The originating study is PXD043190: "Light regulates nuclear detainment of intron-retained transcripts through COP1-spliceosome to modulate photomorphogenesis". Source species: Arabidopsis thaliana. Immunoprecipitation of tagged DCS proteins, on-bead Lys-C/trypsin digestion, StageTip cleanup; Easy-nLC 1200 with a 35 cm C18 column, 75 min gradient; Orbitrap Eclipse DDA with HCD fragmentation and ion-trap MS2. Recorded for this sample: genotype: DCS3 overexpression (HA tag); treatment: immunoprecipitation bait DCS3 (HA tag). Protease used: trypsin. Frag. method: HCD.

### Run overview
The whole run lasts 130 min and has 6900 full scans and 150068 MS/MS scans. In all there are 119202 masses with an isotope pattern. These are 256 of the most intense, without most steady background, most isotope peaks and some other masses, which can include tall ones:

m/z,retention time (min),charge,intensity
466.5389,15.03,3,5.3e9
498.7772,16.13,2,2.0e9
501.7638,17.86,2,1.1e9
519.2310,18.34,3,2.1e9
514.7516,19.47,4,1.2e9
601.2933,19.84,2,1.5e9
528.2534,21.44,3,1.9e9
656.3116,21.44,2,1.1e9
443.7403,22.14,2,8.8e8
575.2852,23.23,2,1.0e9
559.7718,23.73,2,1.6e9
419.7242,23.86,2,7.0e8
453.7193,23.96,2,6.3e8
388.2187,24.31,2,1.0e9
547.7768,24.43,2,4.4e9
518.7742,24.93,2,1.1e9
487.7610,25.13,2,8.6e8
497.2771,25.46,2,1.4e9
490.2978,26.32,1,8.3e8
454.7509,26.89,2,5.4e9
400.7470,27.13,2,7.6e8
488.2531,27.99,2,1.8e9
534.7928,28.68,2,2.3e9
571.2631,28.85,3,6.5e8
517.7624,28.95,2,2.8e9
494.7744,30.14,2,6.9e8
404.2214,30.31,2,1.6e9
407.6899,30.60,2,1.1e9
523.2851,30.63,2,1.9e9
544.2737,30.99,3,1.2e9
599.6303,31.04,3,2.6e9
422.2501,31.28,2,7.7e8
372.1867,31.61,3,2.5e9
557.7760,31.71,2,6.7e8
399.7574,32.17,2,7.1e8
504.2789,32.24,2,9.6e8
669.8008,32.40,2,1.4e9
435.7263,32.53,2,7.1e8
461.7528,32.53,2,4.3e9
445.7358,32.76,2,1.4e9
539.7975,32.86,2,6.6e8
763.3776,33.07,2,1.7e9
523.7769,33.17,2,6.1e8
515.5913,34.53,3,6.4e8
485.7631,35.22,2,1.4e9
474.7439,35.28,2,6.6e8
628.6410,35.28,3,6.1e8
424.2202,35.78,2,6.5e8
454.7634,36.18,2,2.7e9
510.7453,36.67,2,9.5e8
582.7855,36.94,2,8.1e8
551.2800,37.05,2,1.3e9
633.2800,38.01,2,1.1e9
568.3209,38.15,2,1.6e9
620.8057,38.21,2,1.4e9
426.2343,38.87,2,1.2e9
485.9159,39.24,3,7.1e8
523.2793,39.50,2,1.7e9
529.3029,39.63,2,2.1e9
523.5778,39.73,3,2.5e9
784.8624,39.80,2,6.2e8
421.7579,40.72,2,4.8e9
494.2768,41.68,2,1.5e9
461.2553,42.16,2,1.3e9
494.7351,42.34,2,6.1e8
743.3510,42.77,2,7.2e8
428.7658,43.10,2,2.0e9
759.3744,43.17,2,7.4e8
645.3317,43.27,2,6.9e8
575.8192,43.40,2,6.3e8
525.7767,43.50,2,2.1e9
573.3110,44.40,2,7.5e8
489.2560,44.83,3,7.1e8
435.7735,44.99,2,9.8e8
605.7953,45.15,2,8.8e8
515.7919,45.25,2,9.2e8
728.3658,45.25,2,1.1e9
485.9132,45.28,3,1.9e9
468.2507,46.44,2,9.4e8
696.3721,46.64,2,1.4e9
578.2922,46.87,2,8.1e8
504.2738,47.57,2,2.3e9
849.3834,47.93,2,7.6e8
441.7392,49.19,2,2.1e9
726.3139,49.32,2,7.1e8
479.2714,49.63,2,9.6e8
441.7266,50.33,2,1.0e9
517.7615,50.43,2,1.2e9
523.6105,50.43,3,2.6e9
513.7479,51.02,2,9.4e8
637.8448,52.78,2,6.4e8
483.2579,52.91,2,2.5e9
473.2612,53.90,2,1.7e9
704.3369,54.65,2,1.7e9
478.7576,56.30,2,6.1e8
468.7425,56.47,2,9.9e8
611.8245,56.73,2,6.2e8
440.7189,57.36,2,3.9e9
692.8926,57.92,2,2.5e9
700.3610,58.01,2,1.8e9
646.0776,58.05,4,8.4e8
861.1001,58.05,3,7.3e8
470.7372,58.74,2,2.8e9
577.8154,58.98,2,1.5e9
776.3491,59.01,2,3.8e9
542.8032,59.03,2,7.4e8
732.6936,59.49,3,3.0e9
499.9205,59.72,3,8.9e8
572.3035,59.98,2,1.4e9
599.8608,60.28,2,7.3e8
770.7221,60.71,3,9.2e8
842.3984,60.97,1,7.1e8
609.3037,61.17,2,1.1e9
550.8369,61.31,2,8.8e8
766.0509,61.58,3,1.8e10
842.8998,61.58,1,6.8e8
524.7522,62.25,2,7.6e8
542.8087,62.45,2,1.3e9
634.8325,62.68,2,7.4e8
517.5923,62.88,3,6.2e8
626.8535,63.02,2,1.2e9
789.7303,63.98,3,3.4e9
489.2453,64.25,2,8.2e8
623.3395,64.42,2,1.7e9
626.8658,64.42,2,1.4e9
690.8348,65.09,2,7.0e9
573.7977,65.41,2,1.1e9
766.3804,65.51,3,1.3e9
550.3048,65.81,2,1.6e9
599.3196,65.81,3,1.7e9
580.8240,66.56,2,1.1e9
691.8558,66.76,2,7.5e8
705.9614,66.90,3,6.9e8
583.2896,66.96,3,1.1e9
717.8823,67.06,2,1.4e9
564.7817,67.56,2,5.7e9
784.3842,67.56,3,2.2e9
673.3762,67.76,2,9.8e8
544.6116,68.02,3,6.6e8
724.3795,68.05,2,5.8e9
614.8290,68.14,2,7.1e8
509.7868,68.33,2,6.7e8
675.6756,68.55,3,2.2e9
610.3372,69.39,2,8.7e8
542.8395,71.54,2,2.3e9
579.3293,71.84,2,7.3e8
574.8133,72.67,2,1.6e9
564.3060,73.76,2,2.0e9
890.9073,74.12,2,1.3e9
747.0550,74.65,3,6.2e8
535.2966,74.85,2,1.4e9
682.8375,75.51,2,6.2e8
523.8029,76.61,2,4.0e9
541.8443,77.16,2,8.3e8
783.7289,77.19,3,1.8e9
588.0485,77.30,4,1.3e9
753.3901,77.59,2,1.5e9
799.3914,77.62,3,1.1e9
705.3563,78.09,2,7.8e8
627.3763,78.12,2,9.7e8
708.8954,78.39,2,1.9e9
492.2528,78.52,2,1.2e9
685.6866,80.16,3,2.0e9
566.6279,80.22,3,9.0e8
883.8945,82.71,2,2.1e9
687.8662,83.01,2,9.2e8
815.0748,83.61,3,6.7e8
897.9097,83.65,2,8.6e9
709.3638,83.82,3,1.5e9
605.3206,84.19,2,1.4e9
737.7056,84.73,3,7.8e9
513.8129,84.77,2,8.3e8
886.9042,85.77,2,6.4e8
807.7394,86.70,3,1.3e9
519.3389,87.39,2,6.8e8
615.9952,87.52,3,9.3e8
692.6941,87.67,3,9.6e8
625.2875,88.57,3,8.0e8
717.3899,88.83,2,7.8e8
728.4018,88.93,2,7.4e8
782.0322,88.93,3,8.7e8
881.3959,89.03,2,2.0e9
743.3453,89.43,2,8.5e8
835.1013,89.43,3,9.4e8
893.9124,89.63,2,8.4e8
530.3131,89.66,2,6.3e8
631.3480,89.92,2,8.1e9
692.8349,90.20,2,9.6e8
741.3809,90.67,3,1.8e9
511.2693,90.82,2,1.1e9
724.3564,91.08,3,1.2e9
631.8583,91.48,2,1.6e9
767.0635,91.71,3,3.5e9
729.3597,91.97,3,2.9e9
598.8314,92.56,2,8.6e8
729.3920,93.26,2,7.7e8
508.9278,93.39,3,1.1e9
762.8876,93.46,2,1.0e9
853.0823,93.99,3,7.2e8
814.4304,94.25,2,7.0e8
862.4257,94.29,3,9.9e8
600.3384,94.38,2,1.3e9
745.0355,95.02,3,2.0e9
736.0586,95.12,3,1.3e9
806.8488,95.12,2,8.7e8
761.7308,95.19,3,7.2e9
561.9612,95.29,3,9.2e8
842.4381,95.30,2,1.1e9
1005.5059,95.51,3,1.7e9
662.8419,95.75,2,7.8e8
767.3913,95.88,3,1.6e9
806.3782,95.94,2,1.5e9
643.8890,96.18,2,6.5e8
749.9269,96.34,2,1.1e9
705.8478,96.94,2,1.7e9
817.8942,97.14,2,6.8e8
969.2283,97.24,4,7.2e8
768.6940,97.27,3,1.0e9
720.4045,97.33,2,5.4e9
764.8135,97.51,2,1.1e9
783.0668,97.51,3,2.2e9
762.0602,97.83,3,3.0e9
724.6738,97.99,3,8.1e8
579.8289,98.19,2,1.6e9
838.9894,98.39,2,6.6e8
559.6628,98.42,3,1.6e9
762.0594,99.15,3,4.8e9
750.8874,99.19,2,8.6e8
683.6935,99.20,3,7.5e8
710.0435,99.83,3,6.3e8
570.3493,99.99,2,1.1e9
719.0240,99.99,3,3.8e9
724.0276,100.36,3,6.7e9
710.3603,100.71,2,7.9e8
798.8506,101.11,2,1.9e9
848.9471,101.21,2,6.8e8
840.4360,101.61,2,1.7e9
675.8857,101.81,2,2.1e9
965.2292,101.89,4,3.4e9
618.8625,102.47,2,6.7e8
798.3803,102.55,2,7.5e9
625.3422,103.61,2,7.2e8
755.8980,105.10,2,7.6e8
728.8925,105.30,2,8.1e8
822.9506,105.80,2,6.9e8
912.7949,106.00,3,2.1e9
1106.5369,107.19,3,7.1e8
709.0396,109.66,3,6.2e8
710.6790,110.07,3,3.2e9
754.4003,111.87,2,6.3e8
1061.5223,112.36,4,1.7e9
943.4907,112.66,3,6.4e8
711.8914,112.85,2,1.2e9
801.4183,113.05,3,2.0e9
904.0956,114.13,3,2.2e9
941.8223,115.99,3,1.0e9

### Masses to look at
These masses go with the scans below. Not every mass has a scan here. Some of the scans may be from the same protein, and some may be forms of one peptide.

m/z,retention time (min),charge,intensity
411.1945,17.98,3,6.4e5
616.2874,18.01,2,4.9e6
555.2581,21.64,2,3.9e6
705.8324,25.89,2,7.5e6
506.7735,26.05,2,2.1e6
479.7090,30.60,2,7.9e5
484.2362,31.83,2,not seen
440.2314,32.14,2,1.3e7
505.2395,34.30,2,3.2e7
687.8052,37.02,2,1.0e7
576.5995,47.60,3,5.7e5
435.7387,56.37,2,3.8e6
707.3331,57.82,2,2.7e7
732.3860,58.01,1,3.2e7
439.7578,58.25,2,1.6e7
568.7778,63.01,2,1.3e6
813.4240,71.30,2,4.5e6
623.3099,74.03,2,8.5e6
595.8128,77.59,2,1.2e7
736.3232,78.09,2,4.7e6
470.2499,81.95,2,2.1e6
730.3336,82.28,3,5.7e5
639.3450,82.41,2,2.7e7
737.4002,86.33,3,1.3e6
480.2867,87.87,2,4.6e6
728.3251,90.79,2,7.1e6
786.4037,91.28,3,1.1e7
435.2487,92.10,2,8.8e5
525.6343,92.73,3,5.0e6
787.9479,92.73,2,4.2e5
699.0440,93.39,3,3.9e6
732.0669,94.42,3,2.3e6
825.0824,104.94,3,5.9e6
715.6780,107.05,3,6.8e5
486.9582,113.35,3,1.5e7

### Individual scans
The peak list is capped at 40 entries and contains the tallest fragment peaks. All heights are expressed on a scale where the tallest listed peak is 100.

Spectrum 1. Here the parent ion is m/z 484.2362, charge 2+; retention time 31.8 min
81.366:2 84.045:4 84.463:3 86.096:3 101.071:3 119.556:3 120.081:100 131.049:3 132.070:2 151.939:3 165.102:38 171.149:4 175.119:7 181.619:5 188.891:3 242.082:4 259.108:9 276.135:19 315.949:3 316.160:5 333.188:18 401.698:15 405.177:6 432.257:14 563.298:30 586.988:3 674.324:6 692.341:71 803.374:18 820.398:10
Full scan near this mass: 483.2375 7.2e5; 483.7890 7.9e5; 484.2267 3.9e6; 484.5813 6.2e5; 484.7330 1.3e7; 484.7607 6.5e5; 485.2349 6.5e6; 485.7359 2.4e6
Assignments: 175.119: y1, 333.188: y3, 432.257: y4, 563.298: y5, 692.341: y6, 820.398: y7, 276.135: b2, 405.177: b3, 316.160: y3-NH3, 674.324: y6-H2O, 803.374: y7-NH3, 401.698: y7-H2O^2+, 259.108: b2-NH3, 84.045: E-H2O immonium, 101.071: Q immonium, 120.081: F immonium
Candidate: FQEMVGTR
How sure: almost certain
Other contenders: -

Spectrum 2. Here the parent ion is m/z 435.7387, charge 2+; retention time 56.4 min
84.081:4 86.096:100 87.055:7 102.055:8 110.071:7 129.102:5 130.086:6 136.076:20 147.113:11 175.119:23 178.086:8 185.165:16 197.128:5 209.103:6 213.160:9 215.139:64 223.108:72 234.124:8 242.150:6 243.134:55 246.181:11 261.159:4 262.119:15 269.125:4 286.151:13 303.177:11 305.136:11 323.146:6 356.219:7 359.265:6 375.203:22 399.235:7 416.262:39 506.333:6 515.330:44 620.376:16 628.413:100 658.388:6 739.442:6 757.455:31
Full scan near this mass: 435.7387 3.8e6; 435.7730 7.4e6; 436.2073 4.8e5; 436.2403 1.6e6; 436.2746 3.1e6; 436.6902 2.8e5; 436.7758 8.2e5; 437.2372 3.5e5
Assignments: 147.113: y1, 246.181: y2, 359.265: y3, 506.333: y4, 620.376: y5, 129.102: y1-H2O, 130.086: y1-NH3, 223.108: a2, 375.203: internal-NFL, 84.081: K-NH3 immonium, 86.096: L/I immonium, 87.055: N immonium, 136.076: Y immonium
Candidate: SYNFLVK
How sure: almost certain
Other contenders: -

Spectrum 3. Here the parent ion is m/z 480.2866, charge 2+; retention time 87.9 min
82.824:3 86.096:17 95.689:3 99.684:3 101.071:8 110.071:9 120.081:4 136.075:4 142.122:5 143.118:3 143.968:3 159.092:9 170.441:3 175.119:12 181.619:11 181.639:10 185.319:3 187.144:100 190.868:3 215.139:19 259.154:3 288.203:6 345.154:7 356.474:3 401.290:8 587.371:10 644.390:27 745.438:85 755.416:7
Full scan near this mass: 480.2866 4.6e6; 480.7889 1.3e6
Assignments: 175.119: y1, 288.203: y2, 401.290: y3, 587.371: y4, 644.390: y5, 745.438: y6, 215.139: b2, 187.144: a2, 345.154: internal-TGW, 86.096: L/I immonium, 159.092: W immonium
Candidate: TLTGWLLR
How sure: almost certain
Other contenders: -

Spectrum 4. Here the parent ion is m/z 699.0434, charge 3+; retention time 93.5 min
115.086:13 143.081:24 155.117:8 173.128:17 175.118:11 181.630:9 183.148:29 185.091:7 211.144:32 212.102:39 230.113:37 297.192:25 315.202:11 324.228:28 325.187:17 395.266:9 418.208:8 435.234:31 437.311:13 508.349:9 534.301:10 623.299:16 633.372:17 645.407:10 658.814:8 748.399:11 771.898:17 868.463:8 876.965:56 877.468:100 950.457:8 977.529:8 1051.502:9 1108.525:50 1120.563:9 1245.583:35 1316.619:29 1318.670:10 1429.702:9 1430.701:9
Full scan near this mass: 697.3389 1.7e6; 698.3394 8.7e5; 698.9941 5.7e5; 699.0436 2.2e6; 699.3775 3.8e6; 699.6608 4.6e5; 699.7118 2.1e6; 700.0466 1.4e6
Assignments: 175.118: y1, 435.234: y3, 534.301: y4, 633.372: y5, 748.399: y6, 950.457: y8, 1051.502: y9, 1108.525: y10, 1245.583: y11, 623.299: y11^2+, 1316.619: y12, 658.814: y12^2+, 1429.702: y13, 771.898: y14^2+, 876.965: y16^2+, 143.081: b2, 230.113: b3, 418.208: y3-NH3, 212.102: b3-H2O, 325.187: b4-H2O, 115.086: a2, 183.148: internal-IP-CO, 211.144: internal-IP, 324.228: internal-IPI, 437.311: internal-IPIL, 508.349: internal-PILLA, 645.407: internal-PILLAH, 877.468: y16^2+ isotope, 1430.701: y13 isotope
Candidate: AASIPILLAHGTSDDVVPYR
How sure: almost certain
Other contenders: -

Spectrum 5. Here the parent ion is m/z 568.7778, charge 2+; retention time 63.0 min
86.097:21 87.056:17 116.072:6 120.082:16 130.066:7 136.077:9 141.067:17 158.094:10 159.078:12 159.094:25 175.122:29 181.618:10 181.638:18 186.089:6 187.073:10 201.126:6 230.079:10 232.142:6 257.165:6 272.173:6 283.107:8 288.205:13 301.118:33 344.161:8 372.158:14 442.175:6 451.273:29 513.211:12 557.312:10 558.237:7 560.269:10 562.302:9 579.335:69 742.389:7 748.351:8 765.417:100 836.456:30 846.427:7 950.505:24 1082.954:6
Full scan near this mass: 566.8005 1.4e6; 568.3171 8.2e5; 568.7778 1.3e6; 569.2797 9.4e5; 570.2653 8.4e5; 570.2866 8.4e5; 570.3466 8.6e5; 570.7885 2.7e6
Assignments: 175.122: y1, 288.205: y2, 451.273: y3, 579.335: y4, 765.417: y5, 836.456: y6, 950.505: y7, 187.073: b2, 301.118: b3, 372.158: b4, 558.237: b5, 158.094: y1-NH3, 562.302: y4-NH3, 283.107: b3-H2O, 159.078: a2, 344.161: a4, 560.269: prec-NH3^2+, 186.089: internal-NA, 230.079: internal-DN, 86.097: L/I immonium, 87.056: N immonium, 136.077: Y immonium, 159.094: W immonium
Candidate: ADNAWQYLR
How sure: almost certain
Other contenders: -

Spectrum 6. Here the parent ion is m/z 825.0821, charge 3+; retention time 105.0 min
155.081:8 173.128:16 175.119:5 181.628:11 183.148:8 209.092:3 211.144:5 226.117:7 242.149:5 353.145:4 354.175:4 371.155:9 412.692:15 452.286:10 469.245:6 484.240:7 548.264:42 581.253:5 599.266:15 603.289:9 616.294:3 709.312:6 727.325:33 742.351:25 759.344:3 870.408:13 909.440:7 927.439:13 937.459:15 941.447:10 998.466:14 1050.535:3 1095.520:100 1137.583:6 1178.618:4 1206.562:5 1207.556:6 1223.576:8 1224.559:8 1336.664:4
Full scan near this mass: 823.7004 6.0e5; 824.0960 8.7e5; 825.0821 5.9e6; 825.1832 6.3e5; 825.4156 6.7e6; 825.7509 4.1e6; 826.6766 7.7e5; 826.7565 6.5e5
Assignments: 175.119: y1, 742.351: y6, 870.408: y7, 941.447: y8, 998.466: y9, 1095.520: y10, 548.264: y10^2+, 1223.576: y11, 1336.664: y12, 927.439: b9, 1137.583: b11, 1206.562: y11-NH3, 603.289: y11-H2O^2+, 173.128: a2, 155.081: internal-PG, 183.148: internal-LP-CO, 211.144: internal-LP, 226.117: internal-QP, 242.149: internal-LQ, 354.175: internal-QPGA, 371.155: internal-PGSE, 452.286: internal-QPLL, 484.240: internal-PGSEL, 599.266: internal-PGSELD, 1207.556: y11-NH3 isotope
Candidate: SLPGSELDQPLLQPGAQGSEFFR
How sure: highly likely
Other contenders: -

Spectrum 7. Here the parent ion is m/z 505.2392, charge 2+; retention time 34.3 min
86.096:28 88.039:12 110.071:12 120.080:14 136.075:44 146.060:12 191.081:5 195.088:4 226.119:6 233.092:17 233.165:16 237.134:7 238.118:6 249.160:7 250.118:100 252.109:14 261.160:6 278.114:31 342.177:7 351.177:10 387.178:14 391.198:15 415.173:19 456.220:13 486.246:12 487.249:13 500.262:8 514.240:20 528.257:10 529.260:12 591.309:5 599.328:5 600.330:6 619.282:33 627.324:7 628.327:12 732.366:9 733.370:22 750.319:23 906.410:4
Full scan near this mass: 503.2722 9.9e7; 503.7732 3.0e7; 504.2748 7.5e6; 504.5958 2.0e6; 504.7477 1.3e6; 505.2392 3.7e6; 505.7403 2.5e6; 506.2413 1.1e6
Assignments: 342.177: y3, 456.220: y5, 619.282: y6, 732.366: y7, 278.114: b2, 391.198: b3, 88.039: y1-H2O, 250.118: a2, 195.088: internal-GH, 237.134: internal-HV, 252.109: internal-GGH, 351.177: internal-GGHV, 415.173: internal-YGGH, 86.096: L/I immonium, 110.071: H immonium, 136.075: Y immonium
Candidate: NYIYGGHVS
How sure: almost certain
Other contenders: -

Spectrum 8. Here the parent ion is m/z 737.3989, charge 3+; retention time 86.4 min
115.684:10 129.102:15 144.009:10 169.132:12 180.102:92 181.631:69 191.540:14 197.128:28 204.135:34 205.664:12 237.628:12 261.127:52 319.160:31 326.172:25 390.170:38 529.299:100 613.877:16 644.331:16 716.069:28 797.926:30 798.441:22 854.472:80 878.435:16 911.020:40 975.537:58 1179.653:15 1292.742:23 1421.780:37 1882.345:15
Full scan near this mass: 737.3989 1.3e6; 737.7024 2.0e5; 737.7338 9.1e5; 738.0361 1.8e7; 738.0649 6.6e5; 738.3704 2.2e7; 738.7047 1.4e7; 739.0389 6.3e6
Assignments: 204.135: y2, 319.160: y3, 529.299: y5, 644.331: y6, 797.926: y14^2+, 854.472: y15^2+, 911.020: y16^2+, 975.537: y17^2+, 261.127: b2, 390.170: b3, 129.102: y1-H2O, 197.128: b2-CH4SO, 326.172: b3-CH4SO, 1421.780: b12-NH3, 716.069: prec-CH4SO^3+
Candidate: LM(+15.99)EIINQRPTIIQDPLDGK
How sure: highly likely
Other contenders: -

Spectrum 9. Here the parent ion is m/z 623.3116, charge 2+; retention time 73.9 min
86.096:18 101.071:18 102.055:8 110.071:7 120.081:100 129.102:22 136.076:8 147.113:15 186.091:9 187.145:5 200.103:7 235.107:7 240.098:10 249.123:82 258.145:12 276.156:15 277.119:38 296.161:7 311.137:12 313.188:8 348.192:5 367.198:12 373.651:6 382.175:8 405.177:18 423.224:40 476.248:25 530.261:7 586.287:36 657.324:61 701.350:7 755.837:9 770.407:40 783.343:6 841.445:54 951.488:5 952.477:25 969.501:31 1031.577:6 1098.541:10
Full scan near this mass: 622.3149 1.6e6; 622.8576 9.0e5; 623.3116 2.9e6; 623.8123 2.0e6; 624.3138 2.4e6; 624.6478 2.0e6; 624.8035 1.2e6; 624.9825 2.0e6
Assignments: 147.113: y1, 276.156: y2, 423.224: y3, 586.287: y4, 657.324: y5, 770.407: y6, 841.445: y7, 969.501: y8, 1098.541: y9, 277.119: b2, 405.177: b3, 129.102: y1-H2O, 258.145: y2-H2O, 951.488: y8-H2O, 952.477: y8-NH3, 476.248: y8-H2O^2+, 249.123: a2, 200.103: internal-QA, 235.107: internal-AY, 311.137: internal-YF, 313.188: internal-QAI, 348.192: internal-IAY, 382.175: internal-AYF, 86.096: L/I immonium, 101.071: Q immonium, 102.055: E immonium, 120.081: F immonium, 136.076: Y immonium
Candidate: FEQAIAYFEK
How sure: almost certain
Other contenders: -

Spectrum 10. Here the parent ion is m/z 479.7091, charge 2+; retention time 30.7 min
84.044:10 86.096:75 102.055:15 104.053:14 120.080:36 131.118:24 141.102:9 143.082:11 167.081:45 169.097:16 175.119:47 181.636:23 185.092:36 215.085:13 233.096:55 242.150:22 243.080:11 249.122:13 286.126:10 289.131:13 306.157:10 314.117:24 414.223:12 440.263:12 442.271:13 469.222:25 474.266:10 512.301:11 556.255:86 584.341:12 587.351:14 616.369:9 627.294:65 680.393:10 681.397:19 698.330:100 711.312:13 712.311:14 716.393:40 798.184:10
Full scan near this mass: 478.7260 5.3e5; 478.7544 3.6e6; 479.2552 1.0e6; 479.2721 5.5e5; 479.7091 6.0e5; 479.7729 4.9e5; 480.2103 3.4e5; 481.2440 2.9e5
Assignments: 175.119: y1, 306.157: y2, 469.222: y3, 556.255: y4, 627.294: y5, 698.330: y6, 289.131: y2-NH3, 243.080: b2-H2O, 314.117: b3-H2O, 102.055: a1, 233.096: a2, 143.082: internal-AA, 84.044: E-H2O immonium, 104.053: M immonium
Candidate: EMAASYMR
How sure: almost certain
Other contenders: -

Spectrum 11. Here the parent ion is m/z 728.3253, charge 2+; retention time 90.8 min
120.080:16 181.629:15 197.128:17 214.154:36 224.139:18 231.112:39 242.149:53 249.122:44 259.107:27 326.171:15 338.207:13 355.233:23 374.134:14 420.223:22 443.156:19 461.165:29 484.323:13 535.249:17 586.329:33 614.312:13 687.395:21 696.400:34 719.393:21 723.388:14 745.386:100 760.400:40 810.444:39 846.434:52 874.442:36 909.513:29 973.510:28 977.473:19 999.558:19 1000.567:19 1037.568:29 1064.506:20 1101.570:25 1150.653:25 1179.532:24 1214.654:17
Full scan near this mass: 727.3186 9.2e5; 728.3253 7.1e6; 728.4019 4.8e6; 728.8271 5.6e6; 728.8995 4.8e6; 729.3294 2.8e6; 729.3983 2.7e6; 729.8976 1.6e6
Assignments: 420.223: y3, 535.249: y4, 745.386: y6, 846.434: y7, 977.473: y8, 1064.506: y9, 1179.532: y10, 259.107: b2-H2O, 374.134: b3-H2O, 461.165: b4-H2O, 249.122: a2, 326.171: internal-PLD, 120.080: F immonium
Candidate: EFDSMTPLDSWK
How sure: almost certain
Other contenders: -

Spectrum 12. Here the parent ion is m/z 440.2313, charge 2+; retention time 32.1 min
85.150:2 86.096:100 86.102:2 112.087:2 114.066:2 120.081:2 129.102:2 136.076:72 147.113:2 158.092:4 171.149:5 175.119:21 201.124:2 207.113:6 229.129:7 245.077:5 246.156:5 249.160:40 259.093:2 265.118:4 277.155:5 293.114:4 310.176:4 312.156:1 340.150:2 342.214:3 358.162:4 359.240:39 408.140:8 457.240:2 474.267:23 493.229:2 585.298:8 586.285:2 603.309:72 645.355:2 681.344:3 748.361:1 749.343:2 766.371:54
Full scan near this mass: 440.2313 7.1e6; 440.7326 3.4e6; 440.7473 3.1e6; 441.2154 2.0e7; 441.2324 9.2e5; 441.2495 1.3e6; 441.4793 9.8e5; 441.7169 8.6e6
Assignments: 175.119: y1, 246.156: y2, 359.240: y3, 474.267: y4, 603.309: y5, 766.371: y6, 277.155: b2, 158.092: y1-NH3, 229.129: y2-NH3, 342.214: y3-NH3, 457.240: y4-NH3, 585.298: y5-H2O, 586.285: y5-NH3, 748.361: y6-H2O, 749.343: y6-NH3, 249.160: a2, 245.077: internal-ED, 265.118: internal-YE-CO, 293.114: internal-YE, 340.150: internal-EDI-H2O, 358.162: internal-EDI, 408.140: internal-YED, 86.096: L/I immonium, 112.087: R-NH3 immonium, 136.076: Y immonium
Candidate: IYEDIAR
How sure: almost certain
Other contenders: -

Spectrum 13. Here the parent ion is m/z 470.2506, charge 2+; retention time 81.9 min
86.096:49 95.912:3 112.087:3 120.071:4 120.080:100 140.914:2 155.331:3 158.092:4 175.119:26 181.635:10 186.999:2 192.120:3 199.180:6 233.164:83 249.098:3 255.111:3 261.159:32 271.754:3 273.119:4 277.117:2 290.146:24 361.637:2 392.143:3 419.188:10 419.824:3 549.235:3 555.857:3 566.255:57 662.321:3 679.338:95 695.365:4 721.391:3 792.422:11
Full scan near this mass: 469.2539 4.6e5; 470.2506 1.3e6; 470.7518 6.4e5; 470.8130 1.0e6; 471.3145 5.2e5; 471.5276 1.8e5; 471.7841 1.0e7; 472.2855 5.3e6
Assignments: 175.119: y1, 290.146: y2, 419.188: y3, 566.255: y4, 679.338: y5, 792.422: y6, 261.159: b2, 158.092: y1-NH3, 273.119: y2-NH3, 549.235: y4-NH3, 233.164: a2, 277.117: internal-FE, 392.143: internal-FED, 86.096: L/I immonium, 112.087: R-NH3 immonium, 120.080: F immonium
Candidate: FLIFEDR
How sure: almost certain
Other contenders: -

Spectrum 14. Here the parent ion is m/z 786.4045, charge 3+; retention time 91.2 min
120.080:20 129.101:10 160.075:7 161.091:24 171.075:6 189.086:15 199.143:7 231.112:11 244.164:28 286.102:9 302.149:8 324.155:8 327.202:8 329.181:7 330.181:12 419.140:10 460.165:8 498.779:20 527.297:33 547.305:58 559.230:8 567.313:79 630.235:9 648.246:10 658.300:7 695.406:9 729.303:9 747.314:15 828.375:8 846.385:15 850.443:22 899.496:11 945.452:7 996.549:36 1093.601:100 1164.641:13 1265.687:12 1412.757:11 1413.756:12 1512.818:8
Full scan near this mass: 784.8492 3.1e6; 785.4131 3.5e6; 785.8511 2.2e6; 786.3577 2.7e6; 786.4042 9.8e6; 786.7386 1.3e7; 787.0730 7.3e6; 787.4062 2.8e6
Assignments: 244.164: y2, 567.313: y5, 695.406: y6, 899.496: y8, 996.549: y9, 498.779: y9^2+, 1093.601: y10, 547.305: y10^2+, 1164.641: y11, 1265.687: y12, 1412.757: y13, 189.086: b2, 419.140: b4, 648.246: b7, 747.314: b8, 846.385: b9, 945.452: b10, 129.101: y1-H2O, 171.075: b2-H2O, 286.102: b3-H2O, 630.235: b7-H2O, 729.303: b8-H2O, 828.375: b9-H2O, 161.091: a2, 199.143: internal-VV, 302.149: internal-PGF, 324.155: internal-PPE, 327.202: internal-GAVV, 329.181: internal-TGAV, 527.297: internal-PPGFK, 120.080: F immonium, 1413.756: y13 isotope
Candidate: TSDDTGAVVVFTAPPGFKPPEPK
How sure: almost certain
Other contenders: -

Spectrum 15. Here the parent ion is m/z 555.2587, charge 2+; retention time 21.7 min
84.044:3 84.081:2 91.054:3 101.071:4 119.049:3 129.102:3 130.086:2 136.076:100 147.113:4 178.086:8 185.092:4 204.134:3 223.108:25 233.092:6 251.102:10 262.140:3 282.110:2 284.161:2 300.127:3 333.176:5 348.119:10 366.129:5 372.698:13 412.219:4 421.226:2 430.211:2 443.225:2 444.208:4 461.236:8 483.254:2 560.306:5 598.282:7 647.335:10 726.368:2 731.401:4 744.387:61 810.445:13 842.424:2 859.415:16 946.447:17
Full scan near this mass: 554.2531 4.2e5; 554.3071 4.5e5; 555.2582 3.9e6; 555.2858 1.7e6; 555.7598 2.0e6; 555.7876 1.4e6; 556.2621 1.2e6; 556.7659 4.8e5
Assignments: 147.113: y1, 262.140: y2, 333.176: y3, 461.236: y4, 560.306: y5, 647.335: y6, 744.387: y7, 372.698: y7^2+, 859.415: y8, 430.211: y8^2+, 946.447: y9, 251.102: b2, 366.129: b3, 129.102: y1-H2O, 130.086: y1-NH3, 443.225: y4-H2O, 444.208: y4-NH3, 233.092: b2-H2O, 348.119: b3-H2O, 223.108: a2, 185.092: internal-PS, 284.161: internal-PSV, 412.219: internal-PSVQ, 483.254: internal-PSVQA, 598.282: internal-PSVQAD, 84.044: Q-NH3 immonium, 84.081: K-NH3 immonium, 101.071: Q immonium, 136.076: Y immonium
Candidate: YSDPSVQADK
How sure: almost certain
Other contenders: -

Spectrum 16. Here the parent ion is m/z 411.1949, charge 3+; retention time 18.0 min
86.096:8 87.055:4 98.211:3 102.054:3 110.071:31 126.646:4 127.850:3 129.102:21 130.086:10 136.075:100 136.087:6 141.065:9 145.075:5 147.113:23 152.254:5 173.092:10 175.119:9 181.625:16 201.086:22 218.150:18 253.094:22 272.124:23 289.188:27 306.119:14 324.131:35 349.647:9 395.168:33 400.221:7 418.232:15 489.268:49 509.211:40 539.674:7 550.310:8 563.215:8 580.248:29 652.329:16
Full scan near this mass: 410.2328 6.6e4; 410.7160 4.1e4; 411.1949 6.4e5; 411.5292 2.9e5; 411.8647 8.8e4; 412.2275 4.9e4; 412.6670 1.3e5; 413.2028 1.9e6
Assignments: 147.113: y1, 218.150: y2, 289.188: y3, 418.232: y4, 489.268: y5, 652.329: y6, 253.094: b2, 324.131: b3, 395.168: b4, 509.211: b5, 580.248: b6, 129.102: y1-H2O, 130.086: y1-NH3, 400.221: y4-H2O, 306.119: b3-H2O, 173.092: internal-AE-CO, 201.086: internal-AE, 272.124: internal-AEA, 87.055: N immonium, 102.054: E immonium, 110.071: H immonium, 136.075: Y immonium
Candidate: HDAANAYAEAAK
How sure: almost certain
Other contenders: -

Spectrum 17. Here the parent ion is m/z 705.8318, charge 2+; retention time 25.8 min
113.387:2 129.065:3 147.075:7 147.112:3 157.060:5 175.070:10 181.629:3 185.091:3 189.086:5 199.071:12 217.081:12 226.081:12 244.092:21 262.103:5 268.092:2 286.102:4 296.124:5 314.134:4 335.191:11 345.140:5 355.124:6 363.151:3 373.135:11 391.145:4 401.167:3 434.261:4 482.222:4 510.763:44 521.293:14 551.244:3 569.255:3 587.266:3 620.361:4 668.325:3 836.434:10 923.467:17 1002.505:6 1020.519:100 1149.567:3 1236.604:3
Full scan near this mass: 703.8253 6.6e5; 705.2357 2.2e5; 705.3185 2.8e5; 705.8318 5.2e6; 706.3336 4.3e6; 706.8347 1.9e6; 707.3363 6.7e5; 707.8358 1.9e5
Assignments: 147.112: y1, 335.191: y3, 434.261: y4, 521.293: y5, 620.361: y6, 836.434: y8, 923.467: y9, 1020.519: y10, 510.763: y10^2+, 1149.567: y11, 1236.604: y12, 175.070: b2, 262.103: b3, 391.145: b4, 1002.505: y10-H2O, 157.060: b2-H2O, 244.092: b3-H2O, 373.135: b4-H2O, 147.075: a2, 363.151: a4, 185.091: internal-PS, 189.086: internal-ST, 199.071: internal-SE-H2O, 217.081: internal-SE, 296.124: internal-SEP-H2O, 314.134: internal-SEP, 401.167: internal-SSEP, 587.266: internal-PSESVS
Candidate: SSSEPSESVSVSTK
How sure: almost certain
Other contenders: -

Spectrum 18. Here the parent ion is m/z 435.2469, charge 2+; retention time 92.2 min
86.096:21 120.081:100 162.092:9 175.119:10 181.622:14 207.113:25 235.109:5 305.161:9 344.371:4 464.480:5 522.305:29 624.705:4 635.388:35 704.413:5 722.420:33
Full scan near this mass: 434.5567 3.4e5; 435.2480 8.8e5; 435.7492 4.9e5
Assignments: 175.119: y1, 522.305: y4, 635.388: y5, 722.420: y6, 235.109: b2, 305.161: y2-NH3, 704.413: y6-H2O, 207.113: a2, 86.096: L/I immonium, 120.081: F immonium
Candidate: FSLSLFR
How sure: more likely than not
Other contenders: -

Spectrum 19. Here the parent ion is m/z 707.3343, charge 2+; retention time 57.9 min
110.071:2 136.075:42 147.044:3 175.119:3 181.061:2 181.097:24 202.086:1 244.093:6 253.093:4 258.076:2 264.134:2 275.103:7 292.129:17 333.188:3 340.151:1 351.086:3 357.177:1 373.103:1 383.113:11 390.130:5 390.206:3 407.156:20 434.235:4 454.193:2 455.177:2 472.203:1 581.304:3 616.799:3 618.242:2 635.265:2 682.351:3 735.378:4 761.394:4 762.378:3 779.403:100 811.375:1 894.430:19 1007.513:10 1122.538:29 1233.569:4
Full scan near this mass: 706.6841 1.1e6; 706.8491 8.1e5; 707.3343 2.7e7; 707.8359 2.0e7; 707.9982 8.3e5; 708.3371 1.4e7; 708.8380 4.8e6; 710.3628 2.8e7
Assignments: 175.119: y1, 333.188: y3, 434.235: y4, 581.304: y5, 682.351: y6, 779.403: y7, 390.206: y7^2+, 894.430: y8, 1007.513: y9, 1122.538: y10, 292.129: b2, 407.156: b3, 635.265: b5, 761.394: y7-H2O, 762.378: y7-NH3, 1233.569: y11-NH3, 616.799: y11-H2O^2+, 275.103: b2-NH3, 390.130: b3-NH3, 618.242: b5-NH3, 264.134: a2, 244.093: internal-QD, 357.177: internal-QDL, 472.203: internal-QDLD, 136.075: Y immonium
Candidate: YQDLDPTFTGTR
How sure: almost certain
Other contenders: -

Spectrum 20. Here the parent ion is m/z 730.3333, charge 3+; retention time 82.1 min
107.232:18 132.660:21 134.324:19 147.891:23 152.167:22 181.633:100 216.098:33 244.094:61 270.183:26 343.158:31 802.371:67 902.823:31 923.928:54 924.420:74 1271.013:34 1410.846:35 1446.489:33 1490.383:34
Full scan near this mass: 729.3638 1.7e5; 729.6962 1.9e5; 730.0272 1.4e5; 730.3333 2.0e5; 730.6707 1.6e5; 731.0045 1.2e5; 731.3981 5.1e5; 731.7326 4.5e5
Assignments: 802.371: y14^2+, 923.928: y16^2+, 244.094: b2, 343.158: b3, 216.098: a2
Candidate: NEVGWFDEDEHNSSLIAAR
How sure: about even
Other contenders: -

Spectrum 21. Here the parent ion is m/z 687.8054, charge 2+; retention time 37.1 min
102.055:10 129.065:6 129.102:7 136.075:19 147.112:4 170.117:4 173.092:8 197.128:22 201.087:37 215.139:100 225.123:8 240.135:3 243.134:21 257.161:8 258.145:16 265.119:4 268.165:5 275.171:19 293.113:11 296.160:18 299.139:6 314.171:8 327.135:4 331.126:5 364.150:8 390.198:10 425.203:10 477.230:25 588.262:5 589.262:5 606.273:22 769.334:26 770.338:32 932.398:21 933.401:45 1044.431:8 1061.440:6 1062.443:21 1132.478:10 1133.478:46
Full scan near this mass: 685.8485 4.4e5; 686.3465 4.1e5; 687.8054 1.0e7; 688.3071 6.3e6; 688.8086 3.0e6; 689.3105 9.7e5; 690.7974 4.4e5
Assignments: 147.112: y1, 275.171: y2, 390.198: y3, 477.230: y4, 932.398: y7, 1061.440: y8, 1132.478: y9, 243.134: b2, 314.171: b3, 606.273: b5, 769.334: b6, 129.102: y1-H2O, 257.161: y2-H2O, 258.145: y2-NH3, 225.123: b2-H2O, 296.160: b3-H2O, 425.203: b4-H2O, 588.262: b5-H2O, 102.055: a1, 215.139: a2, 173.092: internal-AE-CO, 201.087: internal-AE, 265.119: internal-EY-CO, 293.113: internal-EY, 299.139: internal-YY-CO, 327.135: internal-YY, 331.126: internal-SDQ, 364.150: internal-AEY, 136.075: Y immonium
Candidate: EIAEYYESDQK
How sure: almost certain
Other contenders: -

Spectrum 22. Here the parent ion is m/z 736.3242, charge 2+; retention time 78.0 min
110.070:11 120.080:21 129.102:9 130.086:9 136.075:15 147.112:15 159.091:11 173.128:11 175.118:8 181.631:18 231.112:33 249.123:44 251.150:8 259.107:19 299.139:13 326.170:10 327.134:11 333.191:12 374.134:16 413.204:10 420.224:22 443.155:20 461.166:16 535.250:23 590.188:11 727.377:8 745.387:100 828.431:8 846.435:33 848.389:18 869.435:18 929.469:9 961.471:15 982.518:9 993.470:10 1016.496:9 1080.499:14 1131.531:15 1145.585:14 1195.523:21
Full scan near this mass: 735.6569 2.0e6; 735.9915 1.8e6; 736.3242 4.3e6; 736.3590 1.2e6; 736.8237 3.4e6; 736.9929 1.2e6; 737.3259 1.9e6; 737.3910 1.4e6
Compared with scan 11, the neutral mass is about 16.00 Da heavier. Shared peaks include that scan's y3, y4, y6 and y7. Moved by the same mass: scan 11's y8 to 993.470, y9 to 1080.499, y10 to 1195.523.
Assignments: 147.112: y1, 333.191: y2, 420.224: y3, 535.250: y4, 745.387: y6, 846.435: y7, 993.470: y8, 1080.499: y9, 1195.523: y10, 129.102: y1-H2O, 130.086: y1-NH3, 727.377: y6-H2O, 828.431: y7-H2O, 929.469: y8-CH4SO, 1016.496: y9-CH4SO, 1131.531: y10-CH4SO, 259.107: b2-H2O, 374.134: b3-H2O, 461.166: b4-H2O, 249.123: a2, 326.170: internal-PLD, 413.204: internal-PLDS, 120.080: F immonium, 159.091: W immonium
Candidate: EFDSM(+15.99)TPLDSWK
How sure: almost certain
Other contenders: -

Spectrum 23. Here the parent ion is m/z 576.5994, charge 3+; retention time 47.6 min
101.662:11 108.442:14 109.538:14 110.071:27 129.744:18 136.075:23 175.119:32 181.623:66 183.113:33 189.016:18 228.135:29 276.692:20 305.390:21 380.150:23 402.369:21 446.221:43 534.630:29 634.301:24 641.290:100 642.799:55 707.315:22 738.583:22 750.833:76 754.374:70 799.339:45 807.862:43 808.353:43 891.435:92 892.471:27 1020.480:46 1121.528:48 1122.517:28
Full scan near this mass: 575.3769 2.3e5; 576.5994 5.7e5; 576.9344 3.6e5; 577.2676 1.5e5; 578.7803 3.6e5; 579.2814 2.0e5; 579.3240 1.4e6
Assignments: 175.119: y1, 641.290: y5, 754.374: y6, 891.435: y7, 446.221: y7^2+, 1020.480: y8, 1121.528: y9, 642.799: y10^2+, 707.315: y11^2+, 750.833: y12^2+, 807.862: y13^2+, 228.135: b2, 799.339: y13-NH3^2+, 110.071: H immonium, 136.075: Y immonium
Candidate: INSEYTEHLSSYER
How sure: almost certain
Other contenders: -

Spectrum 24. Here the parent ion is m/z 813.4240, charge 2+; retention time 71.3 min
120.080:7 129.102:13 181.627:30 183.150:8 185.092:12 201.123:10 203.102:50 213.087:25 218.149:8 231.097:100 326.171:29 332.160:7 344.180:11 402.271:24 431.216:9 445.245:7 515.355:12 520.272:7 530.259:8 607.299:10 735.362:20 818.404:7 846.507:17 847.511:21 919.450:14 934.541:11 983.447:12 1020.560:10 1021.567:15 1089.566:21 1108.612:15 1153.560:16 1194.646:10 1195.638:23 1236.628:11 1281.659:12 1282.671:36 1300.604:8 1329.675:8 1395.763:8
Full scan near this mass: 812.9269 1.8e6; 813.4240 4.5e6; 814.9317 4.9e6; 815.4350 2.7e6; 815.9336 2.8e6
Assignments: nothing assigned
Candidate: none found

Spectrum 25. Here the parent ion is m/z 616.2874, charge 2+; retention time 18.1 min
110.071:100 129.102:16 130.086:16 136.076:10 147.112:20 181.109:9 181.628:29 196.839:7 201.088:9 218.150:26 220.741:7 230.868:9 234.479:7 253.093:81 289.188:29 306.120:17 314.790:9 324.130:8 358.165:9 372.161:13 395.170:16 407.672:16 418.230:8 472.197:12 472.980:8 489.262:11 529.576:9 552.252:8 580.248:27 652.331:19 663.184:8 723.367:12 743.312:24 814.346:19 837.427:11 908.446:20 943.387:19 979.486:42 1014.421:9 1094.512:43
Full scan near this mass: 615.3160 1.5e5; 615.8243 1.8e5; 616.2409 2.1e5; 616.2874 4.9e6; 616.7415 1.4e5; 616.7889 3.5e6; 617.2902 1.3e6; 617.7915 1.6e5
The same neutral mass as scan 16, in a different charge state and at about the same time. The peaks in common include scan 16's b4, b6, y1, y2, y3, y4, y5 and y6.
Assignments: 147.112: y1, 218.150: y2, 289.188: y3, 418.230: y4, 489.262: y5, 652.331: y6, 723.367: y7, 908.446: y9, 979.486: y10, 1094.512: y11, 253.093: b2, 324.130: b3, 395.170: b4, 580.248: b6, 743.312: b7, 372.161: b7^2+, 814.346: b8, 407.672: b8^2+, 943.387: b9, 472.197: b9^2+, 1014.421: b10, 129.102: y1-H2O, 130.086: y1-NH3, 306.120: b3-H2O, 552.252: a6, 201.088: internal-AE, 110.071: H immonium, 136.076: Y immonium
Candidate: HDAANAYAEAAK
How sure: almost certain
Other contenders: -

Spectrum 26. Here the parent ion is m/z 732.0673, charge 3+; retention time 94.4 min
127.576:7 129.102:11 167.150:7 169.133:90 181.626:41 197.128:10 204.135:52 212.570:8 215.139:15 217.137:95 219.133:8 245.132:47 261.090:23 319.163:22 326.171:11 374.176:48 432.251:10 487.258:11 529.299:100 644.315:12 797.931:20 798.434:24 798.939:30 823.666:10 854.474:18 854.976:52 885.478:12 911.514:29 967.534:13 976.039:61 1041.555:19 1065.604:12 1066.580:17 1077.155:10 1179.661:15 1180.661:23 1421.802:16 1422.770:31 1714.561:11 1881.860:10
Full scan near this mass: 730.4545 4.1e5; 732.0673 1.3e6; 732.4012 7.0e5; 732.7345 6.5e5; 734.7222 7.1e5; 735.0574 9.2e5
Relative to scan 8, this peptide measures about 15.99 Da lighter. The peaks in common include scan 8's y2, y3, y5, y14^2+ and y15^2+. Moved by the same mass: scan 8's b2 to 245.132, b3 to 374.176.
Assignments: 204.135: y2, 319.163: y3, 432.251: y4, 529.299: y5, 885.478: y8, 797.931: y14^2+, 854.474: y15^2+, 245.132: b2, 374.176: b3, 487.258: b4, 129.102: y1-H2O, 217.137: a2, 197.128: internal-TI-H2O, 215.139: internal-TI, 261.090: internal-ME, 326.171: internal-DPL, 798.434: y14^2+ isotope, 798.939: y14^2+ 2nd isotope
Candidate: LMEIINQRPTIIQDPLDGK
How sure: almost certain
Other contenders: -

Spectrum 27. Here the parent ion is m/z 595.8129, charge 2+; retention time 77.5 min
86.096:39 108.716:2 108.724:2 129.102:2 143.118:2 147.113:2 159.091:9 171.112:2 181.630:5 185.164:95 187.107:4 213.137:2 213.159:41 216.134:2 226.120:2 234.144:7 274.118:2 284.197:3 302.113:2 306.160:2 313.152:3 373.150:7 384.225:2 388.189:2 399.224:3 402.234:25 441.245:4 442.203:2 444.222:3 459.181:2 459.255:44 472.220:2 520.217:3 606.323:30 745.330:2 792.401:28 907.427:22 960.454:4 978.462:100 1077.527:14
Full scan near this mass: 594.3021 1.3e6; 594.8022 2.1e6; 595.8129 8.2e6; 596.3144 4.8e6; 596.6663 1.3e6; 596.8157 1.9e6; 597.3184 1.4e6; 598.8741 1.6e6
Assignments: 147.113: y1, 234.144: y2, 402.234: y4, 459.255: y5, 606.323: y6, 792.401: y7, 907.427: y8, 978.462: y9, 1077.527: y10, 213.159: b2, 284.197: b3, 399.224: b4, 129.102: y1-H2O, 216.134: y2-H2O, 384.225: y4-H2O, 441.245: y5-H2O, 388.189: y7-NH3^2+, 960.454: y9-H2O, 185.164: a2, 143.118: internal-VA-CO, 171.112: internal-VA, 226.120: internal-GPA, 274.118: internal-DW-CO, 302.113: internal-DW, 313.152: internal-GPAS, 373.150: internal-ADW, 472.220: internal-VADW, 520.217: internal-ADWF, 86.096: L/I immonium, 159.091: W immonium
Candidate: IVADWFGPASK
How sure: almost certain
Other contenders: -

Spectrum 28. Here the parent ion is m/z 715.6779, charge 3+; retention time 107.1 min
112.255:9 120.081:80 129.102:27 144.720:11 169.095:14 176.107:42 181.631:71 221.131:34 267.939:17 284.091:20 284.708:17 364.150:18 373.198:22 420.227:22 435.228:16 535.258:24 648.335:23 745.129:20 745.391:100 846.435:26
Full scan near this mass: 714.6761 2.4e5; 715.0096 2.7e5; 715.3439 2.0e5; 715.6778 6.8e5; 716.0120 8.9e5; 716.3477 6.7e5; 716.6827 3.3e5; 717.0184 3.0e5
Relative to scan 11, the neutral mass is about 689.38 Da heavier. Shared peaks include that scan's y3, y4, y6 and y7.
Assignments: 420.227: y3, 535.258: y4, 648.335: y5, 745.391: y6, 373.198: y6^2+, 846.435: y7, 364.150: b3, 129.102: y1-H2O, 221.131: a2, 120.081: F immonium
Candidate: FTDVVKEFDSMTPLDSWK
How sure: highly likely
Other contenders: -

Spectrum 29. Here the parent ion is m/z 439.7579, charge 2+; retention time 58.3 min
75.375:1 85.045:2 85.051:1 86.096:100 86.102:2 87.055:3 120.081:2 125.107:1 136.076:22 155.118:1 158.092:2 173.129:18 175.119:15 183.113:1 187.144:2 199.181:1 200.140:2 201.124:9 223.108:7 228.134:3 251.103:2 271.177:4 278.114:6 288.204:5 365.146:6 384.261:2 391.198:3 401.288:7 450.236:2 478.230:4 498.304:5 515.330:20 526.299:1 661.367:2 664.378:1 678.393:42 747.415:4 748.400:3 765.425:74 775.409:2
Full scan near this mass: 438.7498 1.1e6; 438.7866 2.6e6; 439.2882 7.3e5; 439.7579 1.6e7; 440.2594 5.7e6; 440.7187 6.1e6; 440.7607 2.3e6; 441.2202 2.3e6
Assignments: 175.119: y1, 288.204: y2, 401.288: y3, 678.393: y5, 765.425: y6, 201.124: b2, 478.230: b4, 158.092: y1-NH3, 271.177: y2-NH3, 384.261: y3-NH3, 661.367: y5-NH3, 747.415: y6-H2O, 748.400: y6-NH3, 183.113: b2-H2O, 173.129: a2, 450.236: a4, 278.114: internal-NY, 365.146: internal-SNY, 391.198: internal-NYI, 86.096: L/I immonium, 87.055: N immonium, 136.076: Y immonium
Candidate: ISNYILR
How sure: less likely
Other contenders: SINYILR (less likely); SIYNILR (less likely)
These differ by one swap of neighbours.

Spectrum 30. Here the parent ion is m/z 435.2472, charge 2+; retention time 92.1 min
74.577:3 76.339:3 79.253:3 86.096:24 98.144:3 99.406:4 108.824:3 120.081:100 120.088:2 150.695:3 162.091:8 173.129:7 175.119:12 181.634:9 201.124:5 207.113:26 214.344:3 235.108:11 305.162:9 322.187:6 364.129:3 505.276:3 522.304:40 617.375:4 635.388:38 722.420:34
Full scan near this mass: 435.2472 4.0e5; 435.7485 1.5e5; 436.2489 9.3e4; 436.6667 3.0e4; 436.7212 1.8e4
Assignments: 175.119: y1, 322.187: y2, 522.304: y4, 635.388: y5, 722.420: y6, 235.108: b2, 305.162: y2-NH3, 505.276: y4-NH3, 617.375: y5-H2O, 207.113: a2, 173.129: internal-SL-CO, 201.124: internal-SL, 86.096: L/I immonium, 120.081: F immonium
Candidate: FSLSLFR
How sure: highly likely
Other contenders: -

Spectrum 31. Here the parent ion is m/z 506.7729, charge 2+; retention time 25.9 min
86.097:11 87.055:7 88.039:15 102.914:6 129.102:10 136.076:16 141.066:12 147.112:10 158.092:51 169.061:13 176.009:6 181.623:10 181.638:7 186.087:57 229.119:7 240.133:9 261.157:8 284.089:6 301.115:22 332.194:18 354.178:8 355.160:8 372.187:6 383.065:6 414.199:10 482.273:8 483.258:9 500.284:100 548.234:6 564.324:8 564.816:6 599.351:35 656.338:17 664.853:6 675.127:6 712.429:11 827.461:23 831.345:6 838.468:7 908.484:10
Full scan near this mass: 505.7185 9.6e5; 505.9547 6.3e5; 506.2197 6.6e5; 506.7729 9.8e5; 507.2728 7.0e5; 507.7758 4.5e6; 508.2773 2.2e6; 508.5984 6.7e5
Assignments: 147.112: y1, 261.157: y2, 332.194: y3, 500.284: y5, 599.351: y6, 712.429: y7, 827.461: y8, 186.087: b2, 301.115: b3, 414.199: b4, 129.102: y1-H2O, 483.258: y5-NH3, 169.061: b2-NH3, 284.089: b3-NH3, 87.055: a1, 158.092: a2, 229.119: internal-DI, 240.133: internal-PAA, 354.178: internal-PAAN, 86.097: L/I immonium, 88.039: D immonium
Candidate: NADIVPAANK
How sure: almost certain
Other contenders: -

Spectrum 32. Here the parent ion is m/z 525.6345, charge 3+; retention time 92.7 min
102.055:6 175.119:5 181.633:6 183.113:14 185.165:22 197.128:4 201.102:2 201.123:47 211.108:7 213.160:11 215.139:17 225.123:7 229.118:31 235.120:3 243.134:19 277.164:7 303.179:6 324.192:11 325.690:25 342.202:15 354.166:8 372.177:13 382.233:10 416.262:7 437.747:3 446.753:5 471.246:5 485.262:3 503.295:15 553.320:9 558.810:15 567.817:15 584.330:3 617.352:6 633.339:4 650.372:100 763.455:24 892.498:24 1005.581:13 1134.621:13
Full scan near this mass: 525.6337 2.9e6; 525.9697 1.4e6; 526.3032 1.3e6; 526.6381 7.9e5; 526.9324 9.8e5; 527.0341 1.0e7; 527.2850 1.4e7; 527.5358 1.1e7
Assignments: 175.119: y1, 303.179: y2, 416.262: y3, 553.320: y4, 277.164: y4^2+, 650.372: y5, 325.690: y5^2+, 763.455: y6, 382.233: y6^2+, 892.498: y7, 446.753: y7^2+, 1005.581: y8, 503.295: y8^2+, 1134.621: y9, 567.817: y9^2+, 617.352: y10^2+, 229.118: b2, 342.202: b3, 437.747: y7-H2O^2+, 558.810: y9-H2O^2+, 211.108: b2-H2O, 324.192: b3-H2O, 102.055: a1, 201.123: a2, 185.165: internal-VL-CO, 213.160: internal-VL, 215.139: internal-EL-CO, 225.123: internal-EL-H2O, 235.120: internal-PH, 243.134: internal-EL, 354.166: internal-ELE-H2O, 372.177: internal-ELE, 471.246: internal-VELE, 485.262: internal-ELEL
Candidate: EVLVELELPHIQR
How sure: almost certain
Other contenders: -

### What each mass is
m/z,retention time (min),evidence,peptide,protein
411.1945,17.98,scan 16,HDAANAYAEAAK,ASNAP2
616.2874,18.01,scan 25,HDAANAYAEAAK,ASNAP2
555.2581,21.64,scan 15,YSDPSVQADK,HSP70-4
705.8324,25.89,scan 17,SSSEPSESVSVSTK,MED24.18
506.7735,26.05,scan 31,NADIVPAANK,DTX46
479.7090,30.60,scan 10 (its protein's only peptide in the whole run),EMAASYMR,OTU5 (rests on one peptide)
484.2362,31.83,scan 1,FQEMVGTR,ABCB19
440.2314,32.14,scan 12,IYEDIAR,ASNAP2
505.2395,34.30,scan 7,NYIYGGHVS,RPL5A (or a close relative)
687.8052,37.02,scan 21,EIAEYYESDQK,ASNAP2
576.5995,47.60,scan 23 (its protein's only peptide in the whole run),INSEYTEHLSSYER,At2g18630 (rests on one peptide)
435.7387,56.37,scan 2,SYNFLVK,MGD1
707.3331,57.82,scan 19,YQDLDPTFTGTR,ASNAP2
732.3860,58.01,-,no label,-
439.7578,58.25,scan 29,ISNYILR (only a guess),-
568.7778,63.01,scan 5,ADNAWQYLR,PEX5
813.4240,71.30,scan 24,no label,-
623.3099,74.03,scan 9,FEQAIAYFEK,ASNAP2
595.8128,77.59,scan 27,IVADWFGPASK,MGD1
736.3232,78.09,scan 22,EFDSM(+15.99)TPLDSWK,ASNAP2
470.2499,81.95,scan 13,FLIFEDR,PYRE-F
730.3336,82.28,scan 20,NEVGWFDEDEHNSSLIAAR (uncertain),"ABCB19, if the peptide is right"
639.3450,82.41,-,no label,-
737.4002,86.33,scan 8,LM(+15.99)EIINQRPTIIQDPLDGK,ABCB19
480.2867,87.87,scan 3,TLTGWLLR,CFBP1
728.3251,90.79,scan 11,EFDSMTPLDSWK,ASNAP2
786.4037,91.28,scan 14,TSDDTGAVVVFTAPPGFKPPEPK,MED24.18
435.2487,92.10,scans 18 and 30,FSLSLFR,DTX46
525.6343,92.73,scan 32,EVLVELELPHIQR,MED24.18
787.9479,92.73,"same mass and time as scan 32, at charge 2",EVLVELELPHIQR,MED24.18
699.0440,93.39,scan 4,AASIPILLAHGTSDDVVPYR,a variant or close relative of Phospholipase/carboxylesterase/thioesterase domain-containing protein (A0A5S9Y6D6)
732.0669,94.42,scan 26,LMEIINQRPTIIQDPLDGK,ABCB19
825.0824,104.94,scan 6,SLPGSELDQPLLQPGAQGSEFFR,PEX5
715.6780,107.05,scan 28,FTDVVKEFDSMTPLDSWK,ASNAP2
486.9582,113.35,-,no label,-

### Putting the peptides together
- Scans 1, 8 and 26: 2 peptides of ABC transporter B family member 19 (ABCB19, Q9LJX0). These scans cover residues 338-356 and 601-608 of its 1252 residues. Scan 20 may belong here too.
- Scans 2 and 27: 2 peptides of Monogalactosyldiacylglycerol synthase 1, chloroplastic (MGD1, O81770). These scans cover residues 196-202 and 481-491 of its 533 residues.
- Scans 5 and 6: 2 peptides of Peroxisome biogenesis protein 5 (PEX5, Q9FMA3). These scans cover residues 67-89 and 691-699 of its 728 residues.
- Scans 9, 11, 12, 16, 19, 21, 22, 25 and 28: 7 peptides of Alpha-soluble NSF attachment protein 2 (ASNAP2, Q9SPE6). These scans cover residues 70-81, 117-137, 174-180, 219-230 and 250-267 of its 289 residues.
- Scans 14, 17 and 32: 3 peptides of Thioredoxin family protein (MED24.18, Q940I2). These scans cover residues 37-73 and 278-290 of its 339 residues.
- Scans 30 and 31: 2 peptides of Protein DETOXIFICATION 46, chloroplastic (DTX46, Q8W4G3). These scans cover residues 230-239 and 530-536 of its 559 residues. Scan 18 may belong here too.